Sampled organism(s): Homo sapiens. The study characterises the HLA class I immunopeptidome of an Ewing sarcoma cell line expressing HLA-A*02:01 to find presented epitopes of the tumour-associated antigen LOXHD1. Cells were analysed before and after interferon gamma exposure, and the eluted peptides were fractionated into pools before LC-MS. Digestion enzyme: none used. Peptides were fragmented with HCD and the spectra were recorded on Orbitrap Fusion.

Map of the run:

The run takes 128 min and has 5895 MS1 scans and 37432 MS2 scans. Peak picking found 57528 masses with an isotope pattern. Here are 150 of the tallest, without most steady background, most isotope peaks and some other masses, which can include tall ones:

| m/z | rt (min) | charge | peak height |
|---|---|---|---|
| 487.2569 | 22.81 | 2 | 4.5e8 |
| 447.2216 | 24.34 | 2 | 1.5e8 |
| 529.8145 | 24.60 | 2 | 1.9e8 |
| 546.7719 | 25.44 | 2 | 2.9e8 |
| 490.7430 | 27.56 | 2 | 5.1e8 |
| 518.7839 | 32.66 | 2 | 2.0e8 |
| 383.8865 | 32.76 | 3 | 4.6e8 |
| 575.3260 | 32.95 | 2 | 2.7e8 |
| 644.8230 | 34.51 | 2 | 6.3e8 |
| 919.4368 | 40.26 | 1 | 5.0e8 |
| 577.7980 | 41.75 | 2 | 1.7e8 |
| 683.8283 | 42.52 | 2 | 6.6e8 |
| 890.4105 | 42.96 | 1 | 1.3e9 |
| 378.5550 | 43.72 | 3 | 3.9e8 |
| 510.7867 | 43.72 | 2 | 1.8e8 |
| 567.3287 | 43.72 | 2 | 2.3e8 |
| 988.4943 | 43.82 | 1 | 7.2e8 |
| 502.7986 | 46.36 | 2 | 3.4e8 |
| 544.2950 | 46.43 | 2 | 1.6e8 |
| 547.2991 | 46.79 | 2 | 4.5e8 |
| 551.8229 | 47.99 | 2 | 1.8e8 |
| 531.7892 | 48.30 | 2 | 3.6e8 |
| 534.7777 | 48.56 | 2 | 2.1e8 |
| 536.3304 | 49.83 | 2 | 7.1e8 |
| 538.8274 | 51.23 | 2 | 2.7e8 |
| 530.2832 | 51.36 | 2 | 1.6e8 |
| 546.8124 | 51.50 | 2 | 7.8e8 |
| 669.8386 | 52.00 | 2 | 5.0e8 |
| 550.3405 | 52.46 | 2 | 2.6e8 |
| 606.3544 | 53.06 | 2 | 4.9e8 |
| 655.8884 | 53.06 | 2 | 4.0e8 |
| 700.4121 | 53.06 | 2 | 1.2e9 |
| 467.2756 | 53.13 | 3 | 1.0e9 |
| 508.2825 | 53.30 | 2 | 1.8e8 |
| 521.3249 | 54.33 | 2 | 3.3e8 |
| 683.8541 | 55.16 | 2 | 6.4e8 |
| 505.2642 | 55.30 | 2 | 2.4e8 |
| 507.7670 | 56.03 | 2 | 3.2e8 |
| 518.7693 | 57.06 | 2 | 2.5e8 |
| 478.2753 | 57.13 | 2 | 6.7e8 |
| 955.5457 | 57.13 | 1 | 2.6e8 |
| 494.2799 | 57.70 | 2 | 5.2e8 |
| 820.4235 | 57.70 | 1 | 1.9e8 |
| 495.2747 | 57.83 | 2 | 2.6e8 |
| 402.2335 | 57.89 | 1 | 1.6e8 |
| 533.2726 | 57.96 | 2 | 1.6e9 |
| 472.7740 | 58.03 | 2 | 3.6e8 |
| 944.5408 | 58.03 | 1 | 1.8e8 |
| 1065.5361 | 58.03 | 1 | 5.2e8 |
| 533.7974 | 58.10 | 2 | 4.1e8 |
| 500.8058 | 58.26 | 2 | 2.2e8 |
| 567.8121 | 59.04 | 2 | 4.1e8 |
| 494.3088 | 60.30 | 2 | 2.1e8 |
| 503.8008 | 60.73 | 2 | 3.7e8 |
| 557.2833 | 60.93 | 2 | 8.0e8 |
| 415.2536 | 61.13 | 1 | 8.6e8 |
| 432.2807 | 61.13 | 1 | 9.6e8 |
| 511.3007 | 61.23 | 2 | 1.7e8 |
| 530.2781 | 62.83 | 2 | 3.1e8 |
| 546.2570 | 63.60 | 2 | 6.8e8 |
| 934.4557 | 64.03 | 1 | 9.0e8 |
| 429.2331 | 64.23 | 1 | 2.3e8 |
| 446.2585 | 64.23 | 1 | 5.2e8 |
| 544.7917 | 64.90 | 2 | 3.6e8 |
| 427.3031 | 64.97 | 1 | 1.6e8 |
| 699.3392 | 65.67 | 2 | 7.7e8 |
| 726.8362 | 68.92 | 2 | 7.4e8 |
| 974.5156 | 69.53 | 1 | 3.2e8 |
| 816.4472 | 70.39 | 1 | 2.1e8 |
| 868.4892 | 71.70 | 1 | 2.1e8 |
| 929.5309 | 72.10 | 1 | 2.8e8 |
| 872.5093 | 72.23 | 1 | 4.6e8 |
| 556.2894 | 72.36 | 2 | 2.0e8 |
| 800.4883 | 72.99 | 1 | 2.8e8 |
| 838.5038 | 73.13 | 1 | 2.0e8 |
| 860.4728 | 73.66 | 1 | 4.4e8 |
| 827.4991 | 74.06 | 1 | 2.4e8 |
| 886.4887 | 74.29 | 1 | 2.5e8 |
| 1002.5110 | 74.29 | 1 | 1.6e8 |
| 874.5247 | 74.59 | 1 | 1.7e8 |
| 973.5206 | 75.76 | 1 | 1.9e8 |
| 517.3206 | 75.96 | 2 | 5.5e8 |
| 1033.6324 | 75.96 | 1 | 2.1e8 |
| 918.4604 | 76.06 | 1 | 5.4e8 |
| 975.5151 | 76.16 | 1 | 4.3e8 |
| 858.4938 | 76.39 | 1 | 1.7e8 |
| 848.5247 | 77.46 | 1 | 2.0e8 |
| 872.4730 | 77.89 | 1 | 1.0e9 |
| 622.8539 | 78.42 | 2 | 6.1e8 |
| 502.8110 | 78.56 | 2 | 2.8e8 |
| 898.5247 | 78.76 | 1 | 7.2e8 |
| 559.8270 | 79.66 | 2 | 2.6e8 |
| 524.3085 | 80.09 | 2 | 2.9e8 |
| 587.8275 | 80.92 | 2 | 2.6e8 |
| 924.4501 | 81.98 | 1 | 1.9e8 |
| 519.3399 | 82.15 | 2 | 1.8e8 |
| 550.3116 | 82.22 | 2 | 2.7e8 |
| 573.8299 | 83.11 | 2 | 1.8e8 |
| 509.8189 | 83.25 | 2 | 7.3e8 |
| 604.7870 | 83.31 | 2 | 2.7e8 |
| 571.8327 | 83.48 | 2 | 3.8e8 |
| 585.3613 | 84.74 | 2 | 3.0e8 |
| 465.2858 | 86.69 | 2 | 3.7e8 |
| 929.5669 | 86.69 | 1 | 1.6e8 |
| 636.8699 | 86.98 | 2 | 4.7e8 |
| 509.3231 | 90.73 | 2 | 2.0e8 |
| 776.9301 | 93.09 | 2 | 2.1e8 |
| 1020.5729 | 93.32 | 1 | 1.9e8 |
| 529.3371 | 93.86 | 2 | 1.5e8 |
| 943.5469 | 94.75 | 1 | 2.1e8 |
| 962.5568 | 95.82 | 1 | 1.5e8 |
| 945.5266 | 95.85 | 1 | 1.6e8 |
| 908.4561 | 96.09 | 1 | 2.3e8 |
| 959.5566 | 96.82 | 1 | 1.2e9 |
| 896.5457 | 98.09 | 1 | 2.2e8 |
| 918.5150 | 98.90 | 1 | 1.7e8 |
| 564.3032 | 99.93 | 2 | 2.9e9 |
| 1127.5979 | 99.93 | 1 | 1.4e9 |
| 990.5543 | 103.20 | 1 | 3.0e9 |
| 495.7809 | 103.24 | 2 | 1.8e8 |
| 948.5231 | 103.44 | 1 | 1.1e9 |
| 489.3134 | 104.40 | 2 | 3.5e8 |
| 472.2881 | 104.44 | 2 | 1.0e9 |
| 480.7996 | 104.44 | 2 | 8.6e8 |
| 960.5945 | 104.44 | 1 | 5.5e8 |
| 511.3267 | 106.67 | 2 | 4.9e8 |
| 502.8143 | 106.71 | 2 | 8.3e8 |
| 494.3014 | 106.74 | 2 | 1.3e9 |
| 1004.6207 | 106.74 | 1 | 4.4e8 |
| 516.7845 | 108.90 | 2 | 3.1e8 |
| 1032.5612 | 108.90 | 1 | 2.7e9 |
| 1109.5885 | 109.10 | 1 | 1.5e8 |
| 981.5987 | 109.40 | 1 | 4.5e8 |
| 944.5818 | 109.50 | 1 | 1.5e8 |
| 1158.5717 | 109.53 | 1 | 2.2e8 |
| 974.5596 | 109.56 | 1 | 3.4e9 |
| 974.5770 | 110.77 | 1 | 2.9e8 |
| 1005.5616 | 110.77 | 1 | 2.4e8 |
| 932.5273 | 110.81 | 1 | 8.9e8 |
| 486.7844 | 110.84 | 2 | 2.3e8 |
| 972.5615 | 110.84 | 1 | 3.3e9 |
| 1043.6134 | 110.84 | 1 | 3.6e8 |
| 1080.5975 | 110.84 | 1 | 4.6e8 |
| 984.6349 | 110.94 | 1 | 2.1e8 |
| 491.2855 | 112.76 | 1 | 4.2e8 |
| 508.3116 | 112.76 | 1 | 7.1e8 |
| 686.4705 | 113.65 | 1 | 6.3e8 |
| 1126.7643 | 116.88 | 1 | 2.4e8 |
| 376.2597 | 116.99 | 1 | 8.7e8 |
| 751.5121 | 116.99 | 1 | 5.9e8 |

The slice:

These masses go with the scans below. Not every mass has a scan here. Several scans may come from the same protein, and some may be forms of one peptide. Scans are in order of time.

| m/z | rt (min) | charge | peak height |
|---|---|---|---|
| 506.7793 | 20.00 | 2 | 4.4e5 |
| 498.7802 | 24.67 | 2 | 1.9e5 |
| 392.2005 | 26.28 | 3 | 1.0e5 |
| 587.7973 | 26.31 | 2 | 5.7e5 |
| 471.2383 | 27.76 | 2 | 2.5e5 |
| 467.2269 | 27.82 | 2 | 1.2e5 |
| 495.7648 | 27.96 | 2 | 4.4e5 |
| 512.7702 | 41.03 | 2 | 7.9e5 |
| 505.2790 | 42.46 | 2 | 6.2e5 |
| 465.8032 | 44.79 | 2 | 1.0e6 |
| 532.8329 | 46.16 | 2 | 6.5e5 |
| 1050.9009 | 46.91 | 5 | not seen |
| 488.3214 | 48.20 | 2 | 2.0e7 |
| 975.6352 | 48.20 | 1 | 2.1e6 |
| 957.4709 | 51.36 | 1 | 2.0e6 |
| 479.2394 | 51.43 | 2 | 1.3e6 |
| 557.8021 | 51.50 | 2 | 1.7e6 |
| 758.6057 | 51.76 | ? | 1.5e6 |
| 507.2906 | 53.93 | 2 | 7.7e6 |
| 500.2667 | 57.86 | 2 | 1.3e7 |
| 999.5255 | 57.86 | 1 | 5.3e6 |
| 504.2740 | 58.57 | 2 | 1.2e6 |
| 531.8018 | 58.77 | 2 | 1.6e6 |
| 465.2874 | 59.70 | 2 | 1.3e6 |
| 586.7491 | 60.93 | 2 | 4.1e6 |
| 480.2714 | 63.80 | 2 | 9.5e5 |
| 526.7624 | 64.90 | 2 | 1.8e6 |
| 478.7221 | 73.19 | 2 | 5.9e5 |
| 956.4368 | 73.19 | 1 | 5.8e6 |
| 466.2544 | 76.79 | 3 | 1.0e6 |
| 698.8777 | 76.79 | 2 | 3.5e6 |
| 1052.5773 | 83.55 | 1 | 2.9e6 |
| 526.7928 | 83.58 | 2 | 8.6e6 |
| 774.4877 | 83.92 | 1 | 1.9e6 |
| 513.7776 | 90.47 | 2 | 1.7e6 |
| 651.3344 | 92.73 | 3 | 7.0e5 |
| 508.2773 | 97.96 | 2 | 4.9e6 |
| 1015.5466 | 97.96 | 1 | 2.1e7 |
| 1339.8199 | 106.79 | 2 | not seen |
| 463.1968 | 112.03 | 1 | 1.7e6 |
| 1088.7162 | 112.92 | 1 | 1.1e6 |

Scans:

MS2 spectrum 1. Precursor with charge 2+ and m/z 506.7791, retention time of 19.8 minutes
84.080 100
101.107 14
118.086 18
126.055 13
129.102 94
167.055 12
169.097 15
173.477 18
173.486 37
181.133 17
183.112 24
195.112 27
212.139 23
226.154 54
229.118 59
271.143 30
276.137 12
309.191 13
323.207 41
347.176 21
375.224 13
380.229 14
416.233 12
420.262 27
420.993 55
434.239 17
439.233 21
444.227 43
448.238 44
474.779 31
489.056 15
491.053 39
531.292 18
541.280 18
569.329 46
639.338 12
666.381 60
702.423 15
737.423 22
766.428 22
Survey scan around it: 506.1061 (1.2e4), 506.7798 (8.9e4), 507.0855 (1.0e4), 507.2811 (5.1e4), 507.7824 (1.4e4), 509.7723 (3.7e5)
Fragment ions: 118.09 y1, 375.22 y3, 569.33 y5, 666.38 y6, 737.42 y7, 276.14 b2, 347.18 b3, 444.23 b4, 541.28 b5, 271.14 b5++, 766.43 b7, 448.24 b8++, 229.12 y2-H2O, 212.14 b2-CH4SO, 380.23 b4-CH4SO, 439.23 b8-H2O++, 101.11 a1, 416.23 a4, 474.78 parent-CH4SO++, 323.21 int. PPK, 420.26 int. PPPK, 84.08 imm(K-NH3)
Top hit: KM[+15.9949]APPPKEV
Confidence in the match: firm

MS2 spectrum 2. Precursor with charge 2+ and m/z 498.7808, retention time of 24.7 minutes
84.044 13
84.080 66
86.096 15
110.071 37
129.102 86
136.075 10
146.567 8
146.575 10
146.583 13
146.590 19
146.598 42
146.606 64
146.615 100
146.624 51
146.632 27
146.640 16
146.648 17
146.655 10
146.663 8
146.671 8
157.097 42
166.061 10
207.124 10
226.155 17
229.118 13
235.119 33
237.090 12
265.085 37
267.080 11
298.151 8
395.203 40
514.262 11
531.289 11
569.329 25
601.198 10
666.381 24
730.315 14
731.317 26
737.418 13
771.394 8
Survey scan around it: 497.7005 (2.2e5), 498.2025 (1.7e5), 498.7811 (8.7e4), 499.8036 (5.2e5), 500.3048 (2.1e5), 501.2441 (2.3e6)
Relative to scan 1, this peptide measures about 16.00 Da lighter. Shared peaks include that scan's y5, y6 and y7.
Fragment ions: 569.33 y5, 666.38 y6, 737.42 y7, 229.12 y2-H2O, 84.04 imm(E-H2O), 84.08 imm(K-NH3)
Top hit: KMAPPPKEV
Confidence in the match: good

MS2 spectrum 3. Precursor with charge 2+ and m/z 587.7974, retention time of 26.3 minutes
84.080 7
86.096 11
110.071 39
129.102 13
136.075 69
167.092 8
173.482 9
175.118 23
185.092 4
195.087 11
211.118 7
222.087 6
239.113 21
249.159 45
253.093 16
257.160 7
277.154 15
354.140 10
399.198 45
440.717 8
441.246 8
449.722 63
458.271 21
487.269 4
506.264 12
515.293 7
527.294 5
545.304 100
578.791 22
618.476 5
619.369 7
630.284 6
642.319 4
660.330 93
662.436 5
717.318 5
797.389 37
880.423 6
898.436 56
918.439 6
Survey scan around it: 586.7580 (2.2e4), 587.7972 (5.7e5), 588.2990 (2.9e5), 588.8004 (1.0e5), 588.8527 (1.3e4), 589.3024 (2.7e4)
Fragment ions: 175.12 y1, 458.27 y4, 545.30 y5, 660.33 y6, 797.39 y7, 399.20 y7++, 898.44 y8, 449.72 y8++, 506.26 y9++, 277.15 b2, 630.28 b5, 717.32 b6, 257.16 y2-NH3, 441.25 y4-NH3, 527.29 y5-H2O, 642.32 y6-H2O, 880.42 y8-H2O, 440.72 y8-H2O++, 249.16 a2, 578.79 parent-H2O++, 185.09 int. SP, 211.12 int. TH-CO, 239.11 int. TH, 253.09 int. HD, 354.14 int. THD, 86.10 imm(L/I), 110.07 imm(H), 136.08 imm(Y)
Top hit: YLTHDSPSVR
Confidence in the match: firm

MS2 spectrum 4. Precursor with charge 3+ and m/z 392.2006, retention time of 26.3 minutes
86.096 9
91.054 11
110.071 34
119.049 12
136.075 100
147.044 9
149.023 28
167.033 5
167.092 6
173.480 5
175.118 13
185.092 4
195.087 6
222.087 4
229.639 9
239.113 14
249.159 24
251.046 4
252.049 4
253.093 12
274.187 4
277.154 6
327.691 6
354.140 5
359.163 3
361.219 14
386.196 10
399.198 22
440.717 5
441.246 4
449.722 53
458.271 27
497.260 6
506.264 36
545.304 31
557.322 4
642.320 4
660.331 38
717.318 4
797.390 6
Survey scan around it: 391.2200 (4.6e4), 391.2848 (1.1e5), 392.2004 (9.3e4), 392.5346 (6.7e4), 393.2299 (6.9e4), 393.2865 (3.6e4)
Same neutral mass as scan 3, at another charge and at about the same time. The peaks in common include scan 3's y1, y4, y5, y6, y7, y7++, y8++ and y9++.
Fragment ions: 175.12 y1, 274.19 y2, 361.22 y3, 458.27 y4, 229.64 y4++, 545.30 y5, 660.33 y6, 797.39 y7, 399.20 y7++, 449.72 y8++, 506.26 y9++, 277.15 b2, 717.32 b6, 359.16 b6++, 441.25 y4-NH3, 642.32 y6-H2O, 440.72 y8-H2O++, 249.16 a2, 386.20 parent-H2O+++, 185.09 int. SP, 239.11 int. TH, 253.09 int. HD, 354.14 int. THD, 86.10 imm(L/I), 110.07 imm(H), 136.08 imm(Y)
Top hit: YLTHDSPSVR
Confidence in the match: firm

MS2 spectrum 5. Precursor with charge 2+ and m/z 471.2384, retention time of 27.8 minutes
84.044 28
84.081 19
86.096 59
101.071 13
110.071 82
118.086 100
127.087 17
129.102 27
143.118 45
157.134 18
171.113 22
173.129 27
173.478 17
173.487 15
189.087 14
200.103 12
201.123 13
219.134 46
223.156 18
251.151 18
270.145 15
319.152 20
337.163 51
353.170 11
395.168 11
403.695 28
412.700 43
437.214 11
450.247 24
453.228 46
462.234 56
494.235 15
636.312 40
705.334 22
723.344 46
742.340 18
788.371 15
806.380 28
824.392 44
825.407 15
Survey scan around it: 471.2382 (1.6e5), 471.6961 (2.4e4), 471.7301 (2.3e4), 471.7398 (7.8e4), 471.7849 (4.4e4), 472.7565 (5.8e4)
Fragment ions: 118.09 y1, 219.13 y2, 200.10 b2, 337.16 b3, 450.25 b4, 636.31 b6, 723.34 b7, 824.39 b8, 412.70 b8++, 201.12 y2-H2O, 319.15 b3-H2O, 705.33 b7-H2O, 353.17 b7-H2O++, 806.38 b8-H2O, 403.70 b8-H2O++, 462.23 parent-H2O++, 143.12 int. LG-CO, 171.11 int. LG, 189.09 int. ST, 223.16 int. HL-CO, 251.15 int. HL, 437.21 int. HLGE, 84.04 imm(E-H2O), 86.10 imm(L/I), 101.07 imm(Q), 110.07 imm(H)
Top hit: AQHLGESTV
Confidence in the match: firm

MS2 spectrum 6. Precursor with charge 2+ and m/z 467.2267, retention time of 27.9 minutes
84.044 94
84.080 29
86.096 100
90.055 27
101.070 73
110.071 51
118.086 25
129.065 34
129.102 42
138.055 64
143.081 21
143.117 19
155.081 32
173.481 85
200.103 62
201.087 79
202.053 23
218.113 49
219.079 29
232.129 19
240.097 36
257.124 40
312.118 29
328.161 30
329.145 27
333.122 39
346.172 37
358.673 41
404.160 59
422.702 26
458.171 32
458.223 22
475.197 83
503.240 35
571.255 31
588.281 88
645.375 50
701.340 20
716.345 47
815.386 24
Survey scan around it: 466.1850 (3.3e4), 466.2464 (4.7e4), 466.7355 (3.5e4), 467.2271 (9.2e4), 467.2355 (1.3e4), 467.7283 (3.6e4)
Fragment ions: 90.06 y1, 218.11 y2, 346.17 y3, 219.08 b2, 333.12 b3, 404.16 b4, 475.20 b5, 588.28 b6, 716.35 b7, 200.10 y2-H2O, 201.09 y2-NH3, 328.16 y3-H2O, 329.15 y3-NH3, 155.08 b2-CH4SO, 458.17 b5-NH3, 571.26 b6-NH3, 458.22 parent-H2O++, 143.08 int. AA, 257.12 int. QQ, 84.04 imm(Q-NH3), 86.10 imm(L/I), 101.07 imm(Q)
Top hit: AM[+15.9949]NAAIQQA
Confidence in the match: firm

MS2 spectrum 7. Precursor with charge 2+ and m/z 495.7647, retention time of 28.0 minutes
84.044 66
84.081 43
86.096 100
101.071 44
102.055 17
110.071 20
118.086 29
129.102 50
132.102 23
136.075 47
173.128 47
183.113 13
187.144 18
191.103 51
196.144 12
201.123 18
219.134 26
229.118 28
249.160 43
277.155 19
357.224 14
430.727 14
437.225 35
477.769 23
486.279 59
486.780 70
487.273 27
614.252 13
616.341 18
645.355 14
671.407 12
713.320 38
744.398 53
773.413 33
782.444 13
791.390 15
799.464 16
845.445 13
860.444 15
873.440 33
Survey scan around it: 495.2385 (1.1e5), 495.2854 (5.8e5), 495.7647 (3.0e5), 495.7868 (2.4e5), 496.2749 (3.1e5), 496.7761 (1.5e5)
Fragment ions: 118.09 y1, 201.12 b2, 357.22 b3, 616.34 b6, 744.40 b7, 873.44 b8, 437.23 b8++, 229.12 y2-H2O, 183.11 b2-H2O, 173.13 a2, 845.45 a8, 84.04 imm(E-H2O), 86.10 imm(L/I), 101.07 imm(Q), 102.06 imm(E)
Top hit: SLRTGTQEV
Confidence in the match: firm

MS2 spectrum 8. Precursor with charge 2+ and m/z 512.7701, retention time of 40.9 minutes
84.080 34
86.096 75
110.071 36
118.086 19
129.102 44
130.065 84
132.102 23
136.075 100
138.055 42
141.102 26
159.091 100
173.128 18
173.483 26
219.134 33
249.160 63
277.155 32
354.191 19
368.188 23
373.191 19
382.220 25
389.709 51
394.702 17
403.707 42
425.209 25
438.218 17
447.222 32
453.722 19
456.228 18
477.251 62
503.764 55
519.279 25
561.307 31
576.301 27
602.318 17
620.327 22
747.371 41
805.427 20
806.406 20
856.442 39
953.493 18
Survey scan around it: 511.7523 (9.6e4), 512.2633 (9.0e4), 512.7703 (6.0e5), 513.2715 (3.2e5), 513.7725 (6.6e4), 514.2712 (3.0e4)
Fragment ions: 132.10 y1, 219.13 y2, 856.44 y7, 953.49 y8, 477.25 y8++, 382.22 b4, 519.28 b5, 620.33 b6, 806.41 b7, 403.71 b7++, 447.22 b8++, 602.32 b6-H2O, 394.70 b7-H2O++, 438.22 b8-H2O++, 141.10 a2, 503.76 parent-H2O++, 86.10 imm(L/I), 110.07 imm(H), 159.09 imm(W)
Top hit: APGRHTWSL
Confidence in the match: firm

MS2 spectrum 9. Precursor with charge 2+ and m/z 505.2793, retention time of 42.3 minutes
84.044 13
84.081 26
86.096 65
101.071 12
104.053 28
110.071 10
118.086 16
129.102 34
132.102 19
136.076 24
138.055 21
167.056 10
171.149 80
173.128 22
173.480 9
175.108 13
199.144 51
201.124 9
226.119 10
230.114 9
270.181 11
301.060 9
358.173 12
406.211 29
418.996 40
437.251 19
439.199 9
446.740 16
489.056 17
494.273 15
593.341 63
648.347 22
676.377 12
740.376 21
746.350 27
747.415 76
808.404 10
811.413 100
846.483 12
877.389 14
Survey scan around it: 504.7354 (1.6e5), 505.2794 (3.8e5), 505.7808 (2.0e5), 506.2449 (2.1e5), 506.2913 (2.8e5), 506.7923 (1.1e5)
Fragment ions: 118.09 y1, 437.25 y3, 593.34 y5, 740.38 y6, 811.41 y7, 406.21 y7++, 199.14 b2, 270.18 b3, 446.74 b8++, 676.38 y6-CH4SO, 747.42 y7-CH4SO, 846.48 y8-CH4SO, 171.15 a2, 104.05 imm(M), 136.08 imm(Y)
Top hit: VVAM[+15.9949]GVYRV
Confidence in the match: firm

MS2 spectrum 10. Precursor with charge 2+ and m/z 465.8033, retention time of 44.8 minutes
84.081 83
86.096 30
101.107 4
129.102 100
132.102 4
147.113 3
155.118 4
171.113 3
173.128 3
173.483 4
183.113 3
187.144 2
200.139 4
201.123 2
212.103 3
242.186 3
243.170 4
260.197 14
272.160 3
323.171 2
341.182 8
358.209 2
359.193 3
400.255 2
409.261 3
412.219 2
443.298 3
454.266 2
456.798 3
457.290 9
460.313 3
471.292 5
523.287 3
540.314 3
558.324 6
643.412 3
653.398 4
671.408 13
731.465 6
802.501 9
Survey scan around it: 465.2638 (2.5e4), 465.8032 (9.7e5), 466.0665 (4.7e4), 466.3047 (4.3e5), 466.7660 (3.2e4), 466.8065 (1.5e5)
Fragment ions: 132.10 y1, 260.20 y2, 460.31 y4, 731.47 y7, 802.50 y8, 200.14 b2, 358.21 b4, 471.29 b5, 558.32 b6, 671.41 b7, 400.26 b8++, 242.19 y2-H2O, 243.17 y2-NH3, 183.11 b2-NH3, 341.18 b4-NH3, 454.27 b5-NH3, 540.31 b6-H2O, 653.40 b7-H2O, 101.11 a1, 443.30 a5, 643.41 a7, 456.80 parent-H2O++, 457.29 parent-NH3++, 272.16 int. SAI, 359.19 int. SAIS, 84.08 imm(K-NH3), 86.10 imm(L/I)
Top hit: KASAISIKL
Confidence in the match: firm

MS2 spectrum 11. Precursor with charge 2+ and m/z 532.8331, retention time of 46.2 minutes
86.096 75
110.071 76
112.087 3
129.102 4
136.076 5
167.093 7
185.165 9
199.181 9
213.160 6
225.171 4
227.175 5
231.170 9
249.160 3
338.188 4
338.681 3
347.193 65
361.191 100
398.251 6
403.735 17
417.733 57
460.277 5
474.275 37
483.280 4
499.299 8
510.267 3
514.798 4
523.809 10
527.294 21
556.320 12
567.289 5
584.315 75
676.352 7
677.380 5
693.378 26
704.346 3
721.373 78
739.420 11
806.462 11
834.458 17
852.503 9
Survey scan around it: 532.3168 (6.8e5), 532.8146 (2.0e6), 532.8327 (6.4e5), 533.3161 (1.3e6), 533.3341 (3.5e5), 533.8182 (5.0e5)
Fragment ions: 739.42 y6, 852.50 y7, 213.16 b2, 185.17 a2, 86.10 imm(L/I), 110.07 imm(H), 112.09 imm(R-NH3)
Top hit: VLLSQVHRL
Confidence in the match: tentative
Likely also present: RLQEGHLLV, charge 2, m/z 532.81; its peaks: 231.17 y2, 398.25 b3, 527.29 b4, 584.32 b5, 721.37 b6, 834.46 b7

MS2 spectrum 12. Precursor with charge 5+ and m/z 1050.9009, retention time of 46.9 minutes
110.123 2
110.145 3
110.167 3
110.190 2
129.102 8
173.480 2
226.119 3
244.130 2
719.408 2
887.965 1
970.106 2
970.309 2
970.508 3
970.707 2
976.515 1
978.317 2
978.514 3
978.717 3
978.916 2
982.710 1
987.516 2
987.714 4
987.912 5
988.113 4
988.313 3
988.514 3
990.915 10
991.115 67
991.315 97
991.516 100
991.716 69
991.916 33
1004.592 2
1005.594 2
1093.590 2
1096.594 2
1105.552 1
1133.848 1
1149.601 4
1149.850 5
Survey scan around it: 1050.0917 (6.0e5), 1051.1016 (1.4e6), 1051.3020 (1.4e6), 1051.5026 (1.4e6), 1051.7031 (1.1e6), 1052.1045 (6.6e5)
Fragment ions: no ion series assigned
Top hit: none found

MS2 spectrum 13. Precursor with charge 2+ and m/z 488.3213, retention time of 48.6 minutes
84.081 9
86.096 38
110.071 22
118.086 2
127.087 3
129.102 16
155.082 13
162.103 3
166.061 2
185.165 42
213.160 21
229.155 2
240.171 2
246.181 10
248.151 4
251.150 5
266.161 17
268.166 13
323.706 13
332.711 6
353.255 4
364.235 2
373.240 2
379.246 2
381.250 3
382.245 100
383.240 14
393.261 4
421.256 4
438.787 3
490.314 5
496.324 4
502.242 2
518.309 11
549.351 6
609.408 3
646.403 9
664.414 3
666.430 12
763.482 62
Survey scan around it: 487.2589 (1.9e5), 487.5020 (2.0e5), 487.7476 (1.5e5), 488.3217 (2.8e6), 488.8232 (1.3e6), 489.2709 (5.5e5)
Fragment ions: 118.09 y1, 246.18 y2, 383.24 y3, 496.32 y4, 609.41 y5, 666.43 y6, 763.48 y7, 382.25 y7++, 438.79 y8++, 213.16 b2, 229.16 y2-NH3, 185.17 a2, 127.09 int. PG-CO, 155.08 int. PG, 251.15 int. IH, 266.16 int. HK, 268.17 int. LPG, 364.24 int. LIH, 379.25 int. IHK, 381.25 int. LPGL, 421.26 int. GLIH, 518.31 int. PGLIH, 646.40 int. PGLIHK, 84.08 imm(K-NH3), 86.10 imm(L/I), 110.07 imm(H)
Top hit: VLPGLIHKV
Confidence in the match: firm

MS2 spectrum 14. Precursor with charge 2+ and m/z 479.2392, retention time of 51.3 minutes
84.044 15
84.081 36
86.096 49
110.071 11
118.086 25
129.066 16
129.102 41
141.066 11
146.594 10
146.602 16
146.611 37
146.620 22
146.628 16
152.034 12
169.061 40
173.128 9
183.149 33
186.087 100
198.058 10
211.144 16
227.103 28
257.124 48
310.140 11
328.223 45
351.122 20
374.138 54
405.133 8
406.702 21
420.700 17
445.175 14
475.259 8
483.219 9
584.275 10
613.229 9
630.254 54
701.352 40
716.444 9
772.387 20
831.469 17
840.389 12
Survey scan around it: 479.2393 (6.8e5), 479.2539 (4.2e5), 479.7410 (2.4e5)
Fragment ions: 118.09 y1, 328.22 y3, 475.26 y4, 701.35 y6, 772.39 y7, 186.09 b2, 257.12 b3, 483.22 b5, 630.25 b6, 840.39 b8, 169.06 b2-NH3, 613.23 b6-NH3, 183.15 int. PL-CO, 211.14 int. PL, 227.10 int. PE, 374.14 int. PEM[+15.9949], 445.18 int. APEM[+15.9949], 584.28 int. PEM[+15.9949]PL, 84.04 imm(E-H2O), 86.10 imm(L/I)
Top hit: GQAPEM[+15.9949]PLV
Confidence in the match: firm

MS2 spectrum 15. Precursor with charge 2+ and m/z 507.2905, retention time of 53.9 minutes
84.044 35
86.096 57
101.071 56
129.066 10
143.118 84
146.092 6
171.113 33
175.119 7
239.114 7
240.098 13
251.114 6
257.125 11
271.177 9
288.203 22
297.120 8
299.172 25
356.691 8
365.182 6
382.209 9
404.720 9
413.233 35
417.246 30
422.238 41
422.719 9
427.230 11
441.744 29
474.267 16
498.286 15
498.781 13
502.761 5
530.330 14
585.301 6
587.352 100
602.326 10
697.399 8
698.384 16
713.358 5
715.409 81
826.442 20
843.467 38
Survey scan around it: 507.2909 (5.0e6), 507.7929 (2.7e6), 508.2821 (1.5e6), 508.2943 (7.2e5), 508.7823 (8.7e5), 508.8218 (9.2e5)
Fragment ions: 288.20 y2, 417.25 y3, 530.33 y4, 587.35 y5, 715.41 y6, 843.47 y7, 422.24 y7++, 171.11 b2, 299.17 b3, 427.23 b4, 441.74 b8++, 697.40 y6-H2O, 698.38 y6-NH3, 826.44 y7-NH3, 413.23 y7-H2O++, 143.12 a2, 271.18 a3, 498.29 parent-H2O++, 498.78 parent-NH3++, 257.13 int. QQ, 84.04 imm(E-H2O), 86.10 imm(L/I), 101.07 imm(Q)
Top hit: GLQQGLERL
Confidence in the match: firm

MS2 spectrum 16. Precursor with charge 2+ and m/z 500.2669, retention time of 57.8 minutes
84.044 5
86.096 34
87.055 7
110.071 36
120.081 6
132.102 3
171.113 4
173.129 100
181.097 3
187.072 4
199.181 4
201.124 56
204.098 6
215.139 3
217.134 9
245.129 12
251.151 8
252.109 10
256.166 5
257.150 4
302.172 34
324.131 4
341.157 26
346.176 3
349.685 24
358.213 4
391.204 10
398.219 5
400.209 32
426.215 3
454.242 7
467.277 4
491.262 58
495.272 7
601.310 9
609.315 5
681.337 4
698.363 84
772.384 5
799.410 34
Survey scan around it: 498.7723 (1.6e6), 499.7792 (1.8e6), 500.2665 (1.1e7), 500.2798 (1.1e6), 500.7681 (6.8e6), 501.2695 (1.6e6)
Fragment ions: 204.10 y2, 341.16 y3, 454.24 y4, 601.31 y5, 698.36 y6, 349.69 y6++, 799.41 y7, 400.21 y7++, 201.12 b2, 302.17 b3, 187.07 y2-NH3, 324.13 y3-NH3, 681.34 y6-NH3, 391.20 y7-H2O++, 173.13 a2, 491.26 parent-H2O++, 215.14 int. LT, 217.13 int. PF-CO, 245.13 int. PF, 251.15 int. IH, 252.11 int. HN, 346.18 int. TPF, 358.21 int. PFI, 398.22 int. FIH, 495.27 int. PFIH, 609.32 int. PFIHN, 86.10 imm(L/I), 87.06 imm(N), 110.07 imm(H), 120.08 imm(F)
Top hit: SLTPFIHNA
Confidence in the match: firm

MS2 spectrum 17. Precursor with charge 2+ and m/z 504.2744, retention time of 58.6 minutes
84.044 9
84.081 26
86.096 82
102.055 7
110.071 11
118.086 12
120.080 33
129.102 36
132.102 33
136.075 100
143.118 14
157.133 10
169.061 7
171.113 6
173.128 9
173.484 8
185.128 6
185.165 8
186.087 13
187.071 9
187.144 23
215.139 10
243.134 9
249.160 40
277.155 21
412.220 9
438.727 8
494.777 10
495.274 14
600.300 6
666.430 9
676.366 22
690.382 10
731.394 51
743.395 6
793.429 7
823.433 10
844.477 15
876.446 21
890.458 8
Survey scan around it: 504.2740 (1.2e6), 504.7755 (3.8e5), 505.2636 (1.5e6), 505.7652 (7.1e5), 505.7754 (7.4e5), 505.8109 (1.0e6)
Fragment ions: 132.10 y1, 731.39 y7, 844.48 y8, 277.16 b2, 690.38 b6, 876.45 b8, 438.73 b8++, 243.13 y2-H2O, 249.16 a2, 495.27 parent-H2O++, 143.12 int. GI-CO, 169.06 int. GE-H2O, 171.11 int. GI, 187.07 int. GE, 84.04 imm(E-H2O), 84.08 imm(K-NH3), 86.10 imm(L/I), 102.06 imm(E), 136.08 imm(Y)
Top hit: YLDKGIGEL
Confidence in the match: firm

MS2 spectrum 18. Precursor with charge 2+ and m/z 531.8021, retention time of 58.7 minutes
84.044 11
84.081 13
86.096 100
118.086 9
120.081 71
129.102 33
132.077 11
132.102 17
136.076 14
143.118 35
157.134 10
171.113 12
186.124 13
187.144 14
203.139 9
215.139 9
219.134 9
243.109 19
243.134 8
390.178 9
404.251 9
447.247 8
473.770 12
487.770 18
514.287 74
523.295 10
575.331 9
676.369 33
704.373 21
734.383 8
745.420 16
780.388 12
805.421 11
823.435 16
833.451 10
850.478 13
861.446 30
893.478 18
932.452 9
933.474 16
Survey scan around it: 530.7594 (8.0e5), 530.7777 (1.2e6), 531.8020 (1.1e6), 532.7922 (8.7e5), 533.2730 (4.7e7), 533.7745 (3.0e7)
Fragment ions: 118.09 y1, 219.13 y2, 404.25 y4, 745.42 y9, 171.11 b2, 143.12 a2, 243.11 int. GGAG, 84.08 imm(K-NH3), 86.10 imm(L/I), 120.08 imm(F)
Top hit: GLFGGAGVGKTV
Confidence in the match: good

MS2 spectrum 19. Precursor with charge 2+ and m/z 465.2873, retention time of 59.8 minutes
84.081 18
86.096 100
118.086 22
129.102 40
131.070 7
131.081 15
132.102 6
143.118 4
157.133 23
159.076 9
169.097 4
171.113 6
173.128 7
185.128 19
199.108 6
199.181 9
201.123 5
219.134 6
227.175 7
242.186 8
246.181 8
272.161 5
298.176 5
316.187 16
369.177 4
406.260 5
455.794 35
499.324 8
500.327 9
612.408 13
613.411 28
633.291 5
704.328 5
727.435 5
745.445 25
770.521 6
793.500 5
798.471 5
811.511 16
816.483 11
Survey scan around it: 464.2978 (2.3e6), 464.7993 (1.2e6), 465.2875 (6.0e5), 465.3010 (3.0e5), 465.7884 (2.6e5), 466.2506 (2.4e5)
Fragment ions: 118.09 y1, 246.18 y2, 745.45 y7, 816.48 y8, 185.13 b2, 612.41 y6-H2O, 727.44 y7-H2O, 798.47 y8-H2O, 157.13 a2, 272.16 a3, 131.08 int. GT-CO, 159.08 int. GT, 199.18 int. IL-CO, 227.18 int. IL, 242.19 int. LK, 84.08 imm(K-NH3), 86.10 imm(L/I)
Top hit: LADGTILKV
Confidence in the match: firm

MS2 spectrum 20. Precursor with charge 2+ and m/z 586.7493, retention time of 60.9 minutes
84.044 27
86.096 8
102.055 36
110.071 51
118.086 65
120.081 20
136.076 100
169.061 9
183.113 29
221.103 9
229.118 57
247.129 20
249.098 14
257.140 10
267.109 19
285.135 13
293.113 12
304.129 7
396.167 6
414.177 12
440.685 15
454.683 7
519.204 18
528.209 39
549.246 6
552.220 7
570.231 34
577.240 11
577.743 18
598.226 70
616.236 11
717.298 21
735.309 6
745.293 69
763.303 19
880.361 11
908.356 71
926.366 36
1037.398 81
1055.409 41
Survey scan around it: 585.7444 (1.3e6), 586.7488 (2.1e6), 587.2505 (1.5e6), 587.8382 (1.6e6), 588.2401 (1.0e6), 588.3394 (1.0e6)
Fragment ions: 118.09 y1, 247.13 y2, 616.24 b5, 763.30 b6, 926.37 b7, 1055.41 b8, 528.21 b8++, 229.12 y2-H2O, 169.06 b2-H2O, 598.23 b5-H2O, 745.29 b6-H2O, 908.36 b7-H2O, 454.68 b7-H2O++, 1037.40 b8-H2O, 519.20 b8-H2O++, 102.06 a1, 735.31 a6, 577.74 parent-H2O++, 249.10 int. EH-H2O, 257.14 int. HF-CO, 267.11 int. EH, 285.14 int. HF, 293.11 int. YE, 396.17 int. EHF-H2O, 414.18 int. EHF, 577.24 int. YEHF, 84.04 imm(E-H2O), 110.07 imm(H), 120.08 imm(F), 136.08 imm(Y)
Top hit: EGYEHFYEV
Confidence in the match: firm

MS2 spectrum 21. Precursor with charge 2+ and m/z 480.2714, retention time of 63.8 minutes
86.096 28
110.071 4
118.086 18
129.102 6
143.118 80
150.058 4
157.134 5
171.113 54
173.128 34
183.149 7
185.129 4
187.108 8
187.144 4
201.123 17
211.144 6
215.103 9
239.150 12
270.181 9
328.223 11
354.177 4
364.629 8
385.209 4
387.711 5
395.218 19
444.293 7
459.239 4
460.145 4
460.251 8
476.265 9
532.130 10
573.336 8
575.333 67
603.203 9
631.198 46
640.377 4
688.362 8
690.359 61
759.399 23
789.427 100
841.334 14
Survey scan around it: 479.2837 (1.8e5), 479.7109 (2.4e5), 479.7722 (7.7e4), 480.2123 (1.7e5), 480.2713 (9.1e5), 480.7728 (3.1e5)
Fragment ions: 150.06 y1, 476.27 y4, 575.33 y5, 690.36 y6, 789.43 y7, 395.22 y7++, 171.11 b2, 270.18 b3, 385.21 b4, 640.38 b6, 459.24 y4-NH3, 143.12 a2, 187.11 int. VD-CO, 215.10 int. VD, 86.10 imm(L/I)
Top hit: AVVDVRIGM
Confidence in the match: firm

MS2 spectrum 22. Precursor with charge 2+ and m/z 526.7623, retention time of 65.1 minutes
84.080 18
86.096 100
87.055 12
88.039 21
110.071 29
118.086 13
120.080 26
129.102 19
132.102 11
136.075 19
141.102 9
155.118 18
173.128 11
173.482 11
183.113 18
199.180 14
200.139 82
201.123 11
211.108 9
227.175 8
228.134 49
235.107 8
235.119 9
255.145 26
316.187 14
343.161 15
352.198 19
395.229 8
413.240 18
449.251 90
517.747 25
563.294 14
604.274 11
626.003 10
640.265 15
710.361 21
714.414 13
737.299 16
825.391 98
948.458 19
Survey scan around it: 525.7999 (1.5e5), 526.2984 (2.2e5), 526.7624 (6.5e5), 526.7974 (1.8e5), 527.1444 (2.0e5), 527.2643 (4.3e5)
Fragment ions: 118.09 y1, 255.15 y2, 352.20 y3, 449.25 y4, 563.29 y5, 710.36 y6, 825.39 y7, 228.13 b2, 343.16 b3, 604.27 b5, 211.11 b2-NH3, 87.06 a1, 200.14 a2, 235.12 int. PH, 86.10 imm(L/I), 88.04 imm(D), 110.07 imm(H), 120.08 imm(F)
Top hit: NLDFNPPHV
Confidence in the match: firm

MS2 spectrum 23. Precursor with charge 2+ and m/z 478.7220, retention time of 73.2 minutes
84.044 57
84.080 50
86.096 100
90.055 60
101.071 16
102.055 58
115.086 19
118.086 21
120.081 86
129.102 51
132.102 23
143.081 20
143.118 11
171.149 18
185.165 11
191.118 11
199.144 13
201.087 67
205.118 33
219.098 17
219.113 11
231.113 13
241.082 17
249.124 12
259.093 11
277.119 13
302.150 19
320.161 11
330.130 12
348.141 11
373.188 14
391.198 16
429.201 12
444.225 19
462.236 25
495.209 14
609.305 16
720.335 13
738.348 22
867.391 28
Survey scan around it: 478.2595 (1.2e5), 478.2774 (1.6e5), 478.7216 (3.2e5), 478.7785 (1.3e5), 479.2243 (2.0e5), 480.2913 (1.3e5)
Fragment ions: 90.06 y1, 219.10 y2, 348.14 y3, 495.21 y4, 143.08 b2, 391.20 b4, 462.24 b5, 609.31 b6, 738.35 b7, 867.39 b8, 201.09 y2-H2O, 330.13 y3-H2O, 373.19 b4-H2O, 444.23 b5-H2O, 720.34 b7-H2O, 115.09 a2, 191.12 int. AF-CO, 219.11 int. AF, 231.11 int. FT-H2O, 241.08 int. EE-H2O, 249.12 int. FT, 259.09 int. EE, 277.12 int. FE, 302.15 int. AFT-H2O, 320.16 int. AFT, 84.04 imm(E-H2O), 102.06 imm(E), 120.08 imm(F)
Top hit: AAFTAFEEA
Confidence in the match: firm

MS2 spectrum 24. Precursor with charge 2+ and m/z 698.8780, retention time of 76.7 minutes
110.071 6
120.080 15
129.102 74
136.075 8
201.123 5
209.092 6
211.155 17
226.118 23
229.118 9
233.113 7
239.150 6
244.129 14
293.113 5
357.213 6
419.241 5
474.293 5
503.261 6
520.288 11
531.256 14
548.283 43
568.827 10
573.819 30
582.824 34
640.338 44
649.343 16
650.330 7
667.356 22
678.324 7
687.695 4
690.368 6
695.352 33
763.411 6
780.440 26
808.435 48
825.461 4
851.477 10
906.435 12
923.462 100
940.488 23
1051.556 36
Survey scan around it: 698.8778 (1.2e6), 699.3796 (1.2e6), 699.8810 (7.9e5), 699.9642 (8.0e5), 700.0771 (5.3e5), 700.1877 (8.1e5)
Fragment ions: 233.11 y2, 474.29 y4, 419.24 b3, 548.28 b4, 695.35 b5, 808.44 b6, 923.46 b7, 1051.56 b8, 582.82 b9++, 640.34 b10++, 239.15 b2-NH3, 531.26 b4-NH3, 678.32 b5-NH3, 906.44 b7-NH3, 573.82 b9-H2O++, 520.29 a4, 667.36 a5, 780.44 a6, 690.37 parent-NH3++, 201.12 int. LD-CO, 229.12 int. LD, 244.13 int. DK, 293.11 int. YE, 357.21 int. LDK, 120.08 imm(F), 136.08 imm(Y)
Top hit: RVYEFLDKLDV
Confidence in the match: firm

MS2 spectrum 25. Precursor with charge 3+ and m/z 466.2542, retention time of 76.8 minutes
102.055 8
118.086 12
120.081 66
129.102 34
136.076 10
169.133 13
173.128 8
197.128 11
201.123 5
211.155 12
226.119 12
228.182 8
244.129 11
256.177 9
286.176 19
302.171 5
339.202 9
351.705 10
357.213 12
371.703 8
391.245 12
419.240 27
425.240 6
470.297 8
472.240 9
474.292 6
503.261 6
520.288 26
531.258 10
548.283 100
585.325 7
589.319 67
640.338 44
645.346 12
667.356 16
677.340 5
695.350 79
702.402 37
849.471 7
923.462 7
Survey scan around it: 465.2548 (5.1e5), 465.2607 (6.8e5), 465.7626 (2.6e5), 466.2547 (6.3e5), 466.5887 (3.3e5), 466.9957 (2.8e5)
The same neutral mass as scan 24, in a different charge state and at about the same time. Shared peaks include scan 24's b3, b4, b5, b7, b10++ and y4.
Fragment ions: 118.09 y1, 474.29 y4, 589.32 y5, 702.40 y6, 351.71 y6++, 849.47 y7, 425.24 y7++, 256.18 b2, 419.24 b3, 548.28 b4, 695.35 b5, 923.46 b7, 640.34 b10++, 120.08 b2-NH3++, 531.26 b4-NH3, 677.34 b5-H2O, 228.18 a2, 391.25 a3, 520.29 a4, 667.36 a5, 244.13 int. DK, 357.21 int. LDK, 470.30 int. LDKL, 472.24 int. DKLD, 102.06 imm(E), 136.08 imm(Y)
Top hit: RVYEFLDKLDV
Confidence in the match: firm

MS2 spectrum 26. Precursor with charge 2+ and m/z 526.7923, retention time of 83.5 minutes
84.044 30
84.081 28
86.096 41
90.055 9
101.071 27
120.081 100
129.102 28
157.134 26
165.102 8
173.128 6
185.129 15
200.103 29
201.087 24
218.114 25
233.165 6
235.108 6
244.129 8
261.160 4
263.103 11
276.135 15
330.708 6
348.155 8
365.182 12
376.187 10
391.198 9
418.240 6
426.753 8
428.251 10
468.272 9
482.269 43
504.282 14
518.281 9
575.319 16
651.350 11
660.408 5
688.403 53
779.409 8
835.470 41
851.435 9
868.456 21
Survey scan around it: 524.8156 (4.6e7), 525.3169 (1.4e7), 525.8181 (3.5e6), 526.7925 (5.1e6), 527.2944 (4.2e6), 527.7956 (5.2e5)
Fragment ions: 90.06 y1, 218.11 y2, 365.18 y3, 868.46 y7, 185.13 b2, 428.25 b4, 575.32 b5, 688.40 b6, 835.47 b7, 418.24 b7++, 482.27 b8++, 200.10 y2-H2O, 201.09 y2-NH3, 348.16 y3-NH3, 851.44 y7-NH3, 157.13 a2, 660.41 a6, 518.28 parent-NH3++, 233.17 int. FL-CO, 235.11 int. DF-CO, 244.13 int. KD, 261.16 int. FL, 263.10 int. DF, 276.14 int. FQ, 376.19 int. DFL, 391.20 int. KDF, 504.28 int. LKDF, 84.04 imm(Q-NH3), 84.08 imm(K-NH3), 86.10 imm(L/I), 101.07 imm(Q), 120.08 imm(F)
Top hit: ALKDFLFQA
Confidence in the match: firm

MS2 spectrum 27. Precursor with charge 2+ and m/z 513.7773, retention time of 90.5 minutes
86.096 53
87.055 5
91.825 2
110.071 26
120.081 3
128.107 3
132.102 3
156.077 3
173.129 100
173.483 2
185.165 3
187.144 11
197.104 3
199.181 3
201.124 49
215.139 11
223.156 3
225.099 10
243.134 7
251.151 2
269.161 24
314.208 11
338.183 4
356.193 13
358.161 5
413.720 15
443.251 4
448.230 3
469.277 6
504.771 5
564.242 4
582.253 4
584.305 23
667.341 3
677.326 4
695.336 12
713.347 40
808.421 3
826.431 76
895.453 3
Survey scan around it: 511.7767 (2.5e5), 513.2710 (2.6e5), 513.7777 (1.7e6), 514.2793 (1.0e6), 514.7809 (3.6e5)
Fragment ions: 132.10 y1, 269.16 y2, 356.19 y3, 469.28 y4, 584.31 y5, 713.35 y6, 826.43 y7, 413.72 y7++, 201.12 b2, 314.21 b3, 443.25 b4, 895.45 b8, 448.23 b8++, 251.15 y2-H2O, 338.18 y3-H2O, 695.34 y6-H2O, 808.42 y7-H2O, 173.13 a2, 504.77 parent-H2O++, 197.10 int. SH-CO, 215.14 int. LE-CO, 225.10 int. SH, 243.13 int. LE, 358.16 int. LED, 86.10 imm(L/I), 110.07 imm(H)
Top hit: SLLEDLSHI
Confidence in the match: firm

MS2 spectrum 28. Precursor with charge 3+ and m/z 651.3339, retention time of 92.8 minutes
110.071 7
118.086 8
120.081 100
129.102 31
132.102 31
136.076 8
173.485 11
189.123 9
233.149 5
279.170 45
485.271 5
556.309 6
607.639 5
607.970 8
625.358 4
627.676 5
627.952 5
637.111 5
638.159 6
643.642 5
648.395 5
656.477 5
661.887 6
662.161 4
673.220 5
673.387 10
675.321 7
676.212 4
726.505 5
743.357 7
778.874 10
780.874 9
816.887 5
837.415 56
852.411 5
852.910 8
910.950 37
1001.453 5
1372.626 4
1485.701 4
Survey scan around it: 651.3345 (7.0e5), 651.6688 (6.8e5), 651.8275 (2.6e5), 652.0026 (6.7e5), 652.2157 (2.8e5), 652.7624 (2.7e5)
Fragment ions: no ion series assigned
Top hit: no peptide assigned

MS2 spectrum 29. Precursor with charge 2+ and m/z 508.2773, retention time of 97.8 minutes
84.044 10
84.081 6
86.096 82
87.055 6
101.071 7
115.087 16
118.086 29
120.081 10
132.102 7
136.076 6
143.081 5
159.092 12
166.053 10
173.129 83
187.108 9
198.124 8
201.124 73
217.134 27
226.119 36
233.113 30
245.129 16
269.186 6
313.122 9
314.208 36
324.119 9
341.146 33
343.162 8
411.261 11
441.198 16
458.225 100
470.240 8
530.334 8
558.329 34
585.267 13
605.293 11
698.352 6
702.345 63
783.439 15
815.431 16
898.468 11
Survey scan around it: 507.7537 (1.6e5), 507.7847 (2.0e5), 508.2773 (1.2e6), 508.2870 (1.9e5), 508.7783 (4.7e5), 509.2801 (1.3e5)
Fragment ions: 118.09 y1, 233.11 y2, 458.23 y4, 605.29 y5, 702.35 y6, 815.43 y7, 201.12 b2, 314.21 b3, 411.26 b4, 558.33 b5, 783.44 b7, 898.47 b8, 343.16 y3-H2O, 441.20 y4-NH3, 173.13 a2, 530.33 a5, 198.12 int. PQ-CO, 217.13 int. PF-CO, 226.12 int. PQ, 245.13 int. PF, 341.15 int. PQD, 470.24 int. PFPQ, 585.27 int. PFPQD, 84.04 imm(Q-NH3), 86.10 imm(L/I), 101.07 imm(Q), 120.08 imm(F)
Top hit: SLLPFPQDV
Confidence in the match: firm

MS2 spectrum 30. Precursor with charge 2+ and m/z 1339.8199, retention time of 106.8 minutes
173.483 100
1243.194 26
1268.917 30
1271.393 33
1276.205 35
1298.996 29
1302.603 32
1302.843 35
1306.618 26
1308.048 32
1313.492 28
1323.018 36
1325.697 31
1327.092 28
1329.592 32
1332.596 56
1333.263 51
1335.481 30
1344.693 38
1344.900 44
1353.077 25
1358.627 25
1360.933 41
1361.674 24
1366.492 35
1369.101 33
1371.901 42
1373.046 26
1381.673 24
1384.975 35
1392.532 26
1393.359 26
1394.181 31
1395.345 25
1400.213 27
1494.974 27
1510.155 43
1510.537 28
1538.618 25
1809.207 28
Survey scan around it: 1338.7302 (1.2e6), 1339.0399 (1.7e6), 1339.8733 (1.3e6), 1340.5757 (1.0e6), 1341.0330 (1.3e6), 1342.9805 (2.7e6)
Fragment ions: no ion series assigned
Top hit: not identified

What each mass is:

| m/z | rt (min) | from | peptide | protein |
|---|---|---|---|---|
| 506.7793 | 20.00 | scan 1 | KM[+15.9949]APPPKEV | NCL |
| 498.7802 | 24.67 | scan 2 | KMAPPPKEV | NCL |
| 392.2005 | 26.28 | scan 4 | YLTHDSPSVR | SNRPC |
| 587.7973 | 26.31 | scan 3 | YLTHDSPSVR | SNRPC |
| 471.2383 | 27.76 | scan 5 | AQHLGESTV | ATP5F1B |
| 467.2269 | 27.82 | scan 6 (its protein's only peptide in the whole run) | AM[+15.9949]NAAIQQA | ZNF622 (rests on one peptide) |
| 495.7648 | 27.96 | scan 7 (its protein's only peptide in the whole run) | SLRTGTQEV | OGFR (rests on one peptide) |
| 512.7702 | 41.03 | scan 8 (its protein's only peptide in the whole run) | APGRHTWSL | APCDD1 (rests on one peptide) |
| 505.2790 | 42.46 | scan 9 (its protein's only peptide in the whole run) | VVAM[+15.9949]GVYRV | CLSTN2 (rests on one peptide) |
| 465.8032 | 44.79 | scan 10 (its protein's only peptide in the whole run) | KASAISIKL | PCNP (rests on one peptide) |
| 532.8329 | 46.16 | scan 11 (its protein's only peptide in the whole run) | VLLSQVHRL (only a guess) | RPTOR, if the peptide is right (rests on one peptide) |
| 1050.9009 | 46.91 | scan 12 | unassigned | - |
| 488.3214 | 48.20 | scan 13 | VLPGLIHKV | GFUS |
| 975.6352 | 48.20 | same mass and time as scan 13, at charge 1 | VLPGLIHKV | GFUS |
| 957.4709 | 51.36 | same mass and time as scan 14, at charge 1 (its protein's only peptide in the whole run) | GQAPEM[+15.9949]PLV | KNOP1 (rests on one peptide) |
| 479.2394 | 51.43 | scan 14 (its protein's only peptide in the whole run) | GQAPEM[+15.9949]PLV | KNOP1 (rests on one peptide) |
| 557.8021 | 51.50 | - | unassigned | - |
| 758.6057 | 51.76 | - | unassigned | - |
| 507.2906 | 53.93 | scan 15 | GLQQGLERL | ARL4D |
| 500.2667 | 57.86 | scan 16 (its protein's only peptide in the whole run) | SLTPFIHNA | LIG4 (rests on one peptide) |
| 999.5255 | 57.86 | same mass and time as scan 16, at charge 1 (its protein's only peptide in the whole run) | SLTPFIHNA | LIG4 (rests on one peptide) |
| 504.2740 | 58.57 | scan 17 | YLDKGIGEL | EXD2 |
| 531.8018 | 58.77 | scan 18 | GLFGGAGVGKTV | ATP5F1B |
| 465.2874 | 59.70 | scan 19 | LADGTILKV | EXD2 |
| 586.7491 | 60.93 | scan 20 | EGYEHFYEV | NRDC |
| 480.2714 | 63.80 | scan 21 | AVVDVRIGM | NCL |
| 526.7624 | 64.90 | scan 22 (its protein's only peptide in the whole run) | NLDFNPPHV | AK4 (rests on one peptide) |
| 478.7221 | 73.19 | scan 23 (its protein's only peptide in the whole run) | AAFTAFEEA | CCDC124 (rests on one peptide) |
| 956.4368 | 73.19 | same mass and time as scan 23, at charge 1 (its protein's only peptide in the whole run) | AAFTAFEEA | CCDC124 (rests on one peptide) |
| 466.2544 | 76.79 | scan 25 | RVYEFLDKLDV | PSMD3 |
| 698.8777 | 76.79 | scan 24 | RVYEFLDKLDV | PSMD3 |
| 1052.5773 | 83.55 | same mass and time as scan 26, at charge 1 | ALKDFLFQA | CRLF1 |
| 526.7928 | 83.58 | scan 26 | ALKDFLFQA | CRLF1 |
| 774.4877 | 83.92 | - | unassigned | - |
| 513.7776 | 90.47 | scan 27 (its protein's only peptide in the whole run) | SLLEDLSHI | SERTAD1 (rests on one peptide) |
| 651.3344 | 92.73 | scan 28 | unassigned | - |
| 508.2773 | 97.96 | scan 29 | SLLPFPQDV | AHR |
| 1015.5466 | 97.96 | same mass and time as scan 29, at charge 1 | SLLPFPQDV | AHR |
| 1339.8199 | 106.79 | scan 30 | unassigned | - |
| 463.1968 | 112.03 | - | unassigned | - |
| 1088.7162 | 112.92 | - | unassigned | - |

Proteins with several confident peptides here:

- Scans 1, 2 and 21: 2 peptides of Nucleolin (NCL, P19338). These scans cover residues 16-24 and 337-345 of its 710 residues.
- Scans 5 and 18: 2 peptides of ATP synthase F(1) complex subunit beta, mitochondrial (ATP5F1B, P06576). These scans cover residues 100-108 and 203-214 of its 529 residues.
- Scans 17 and 19: 2 peptides of Exonuclease 3'-5' domain-containing protein 2 (EXD2, Q9NVH0). These scans cover residues 156-164 and 379-387 of its 621 residues.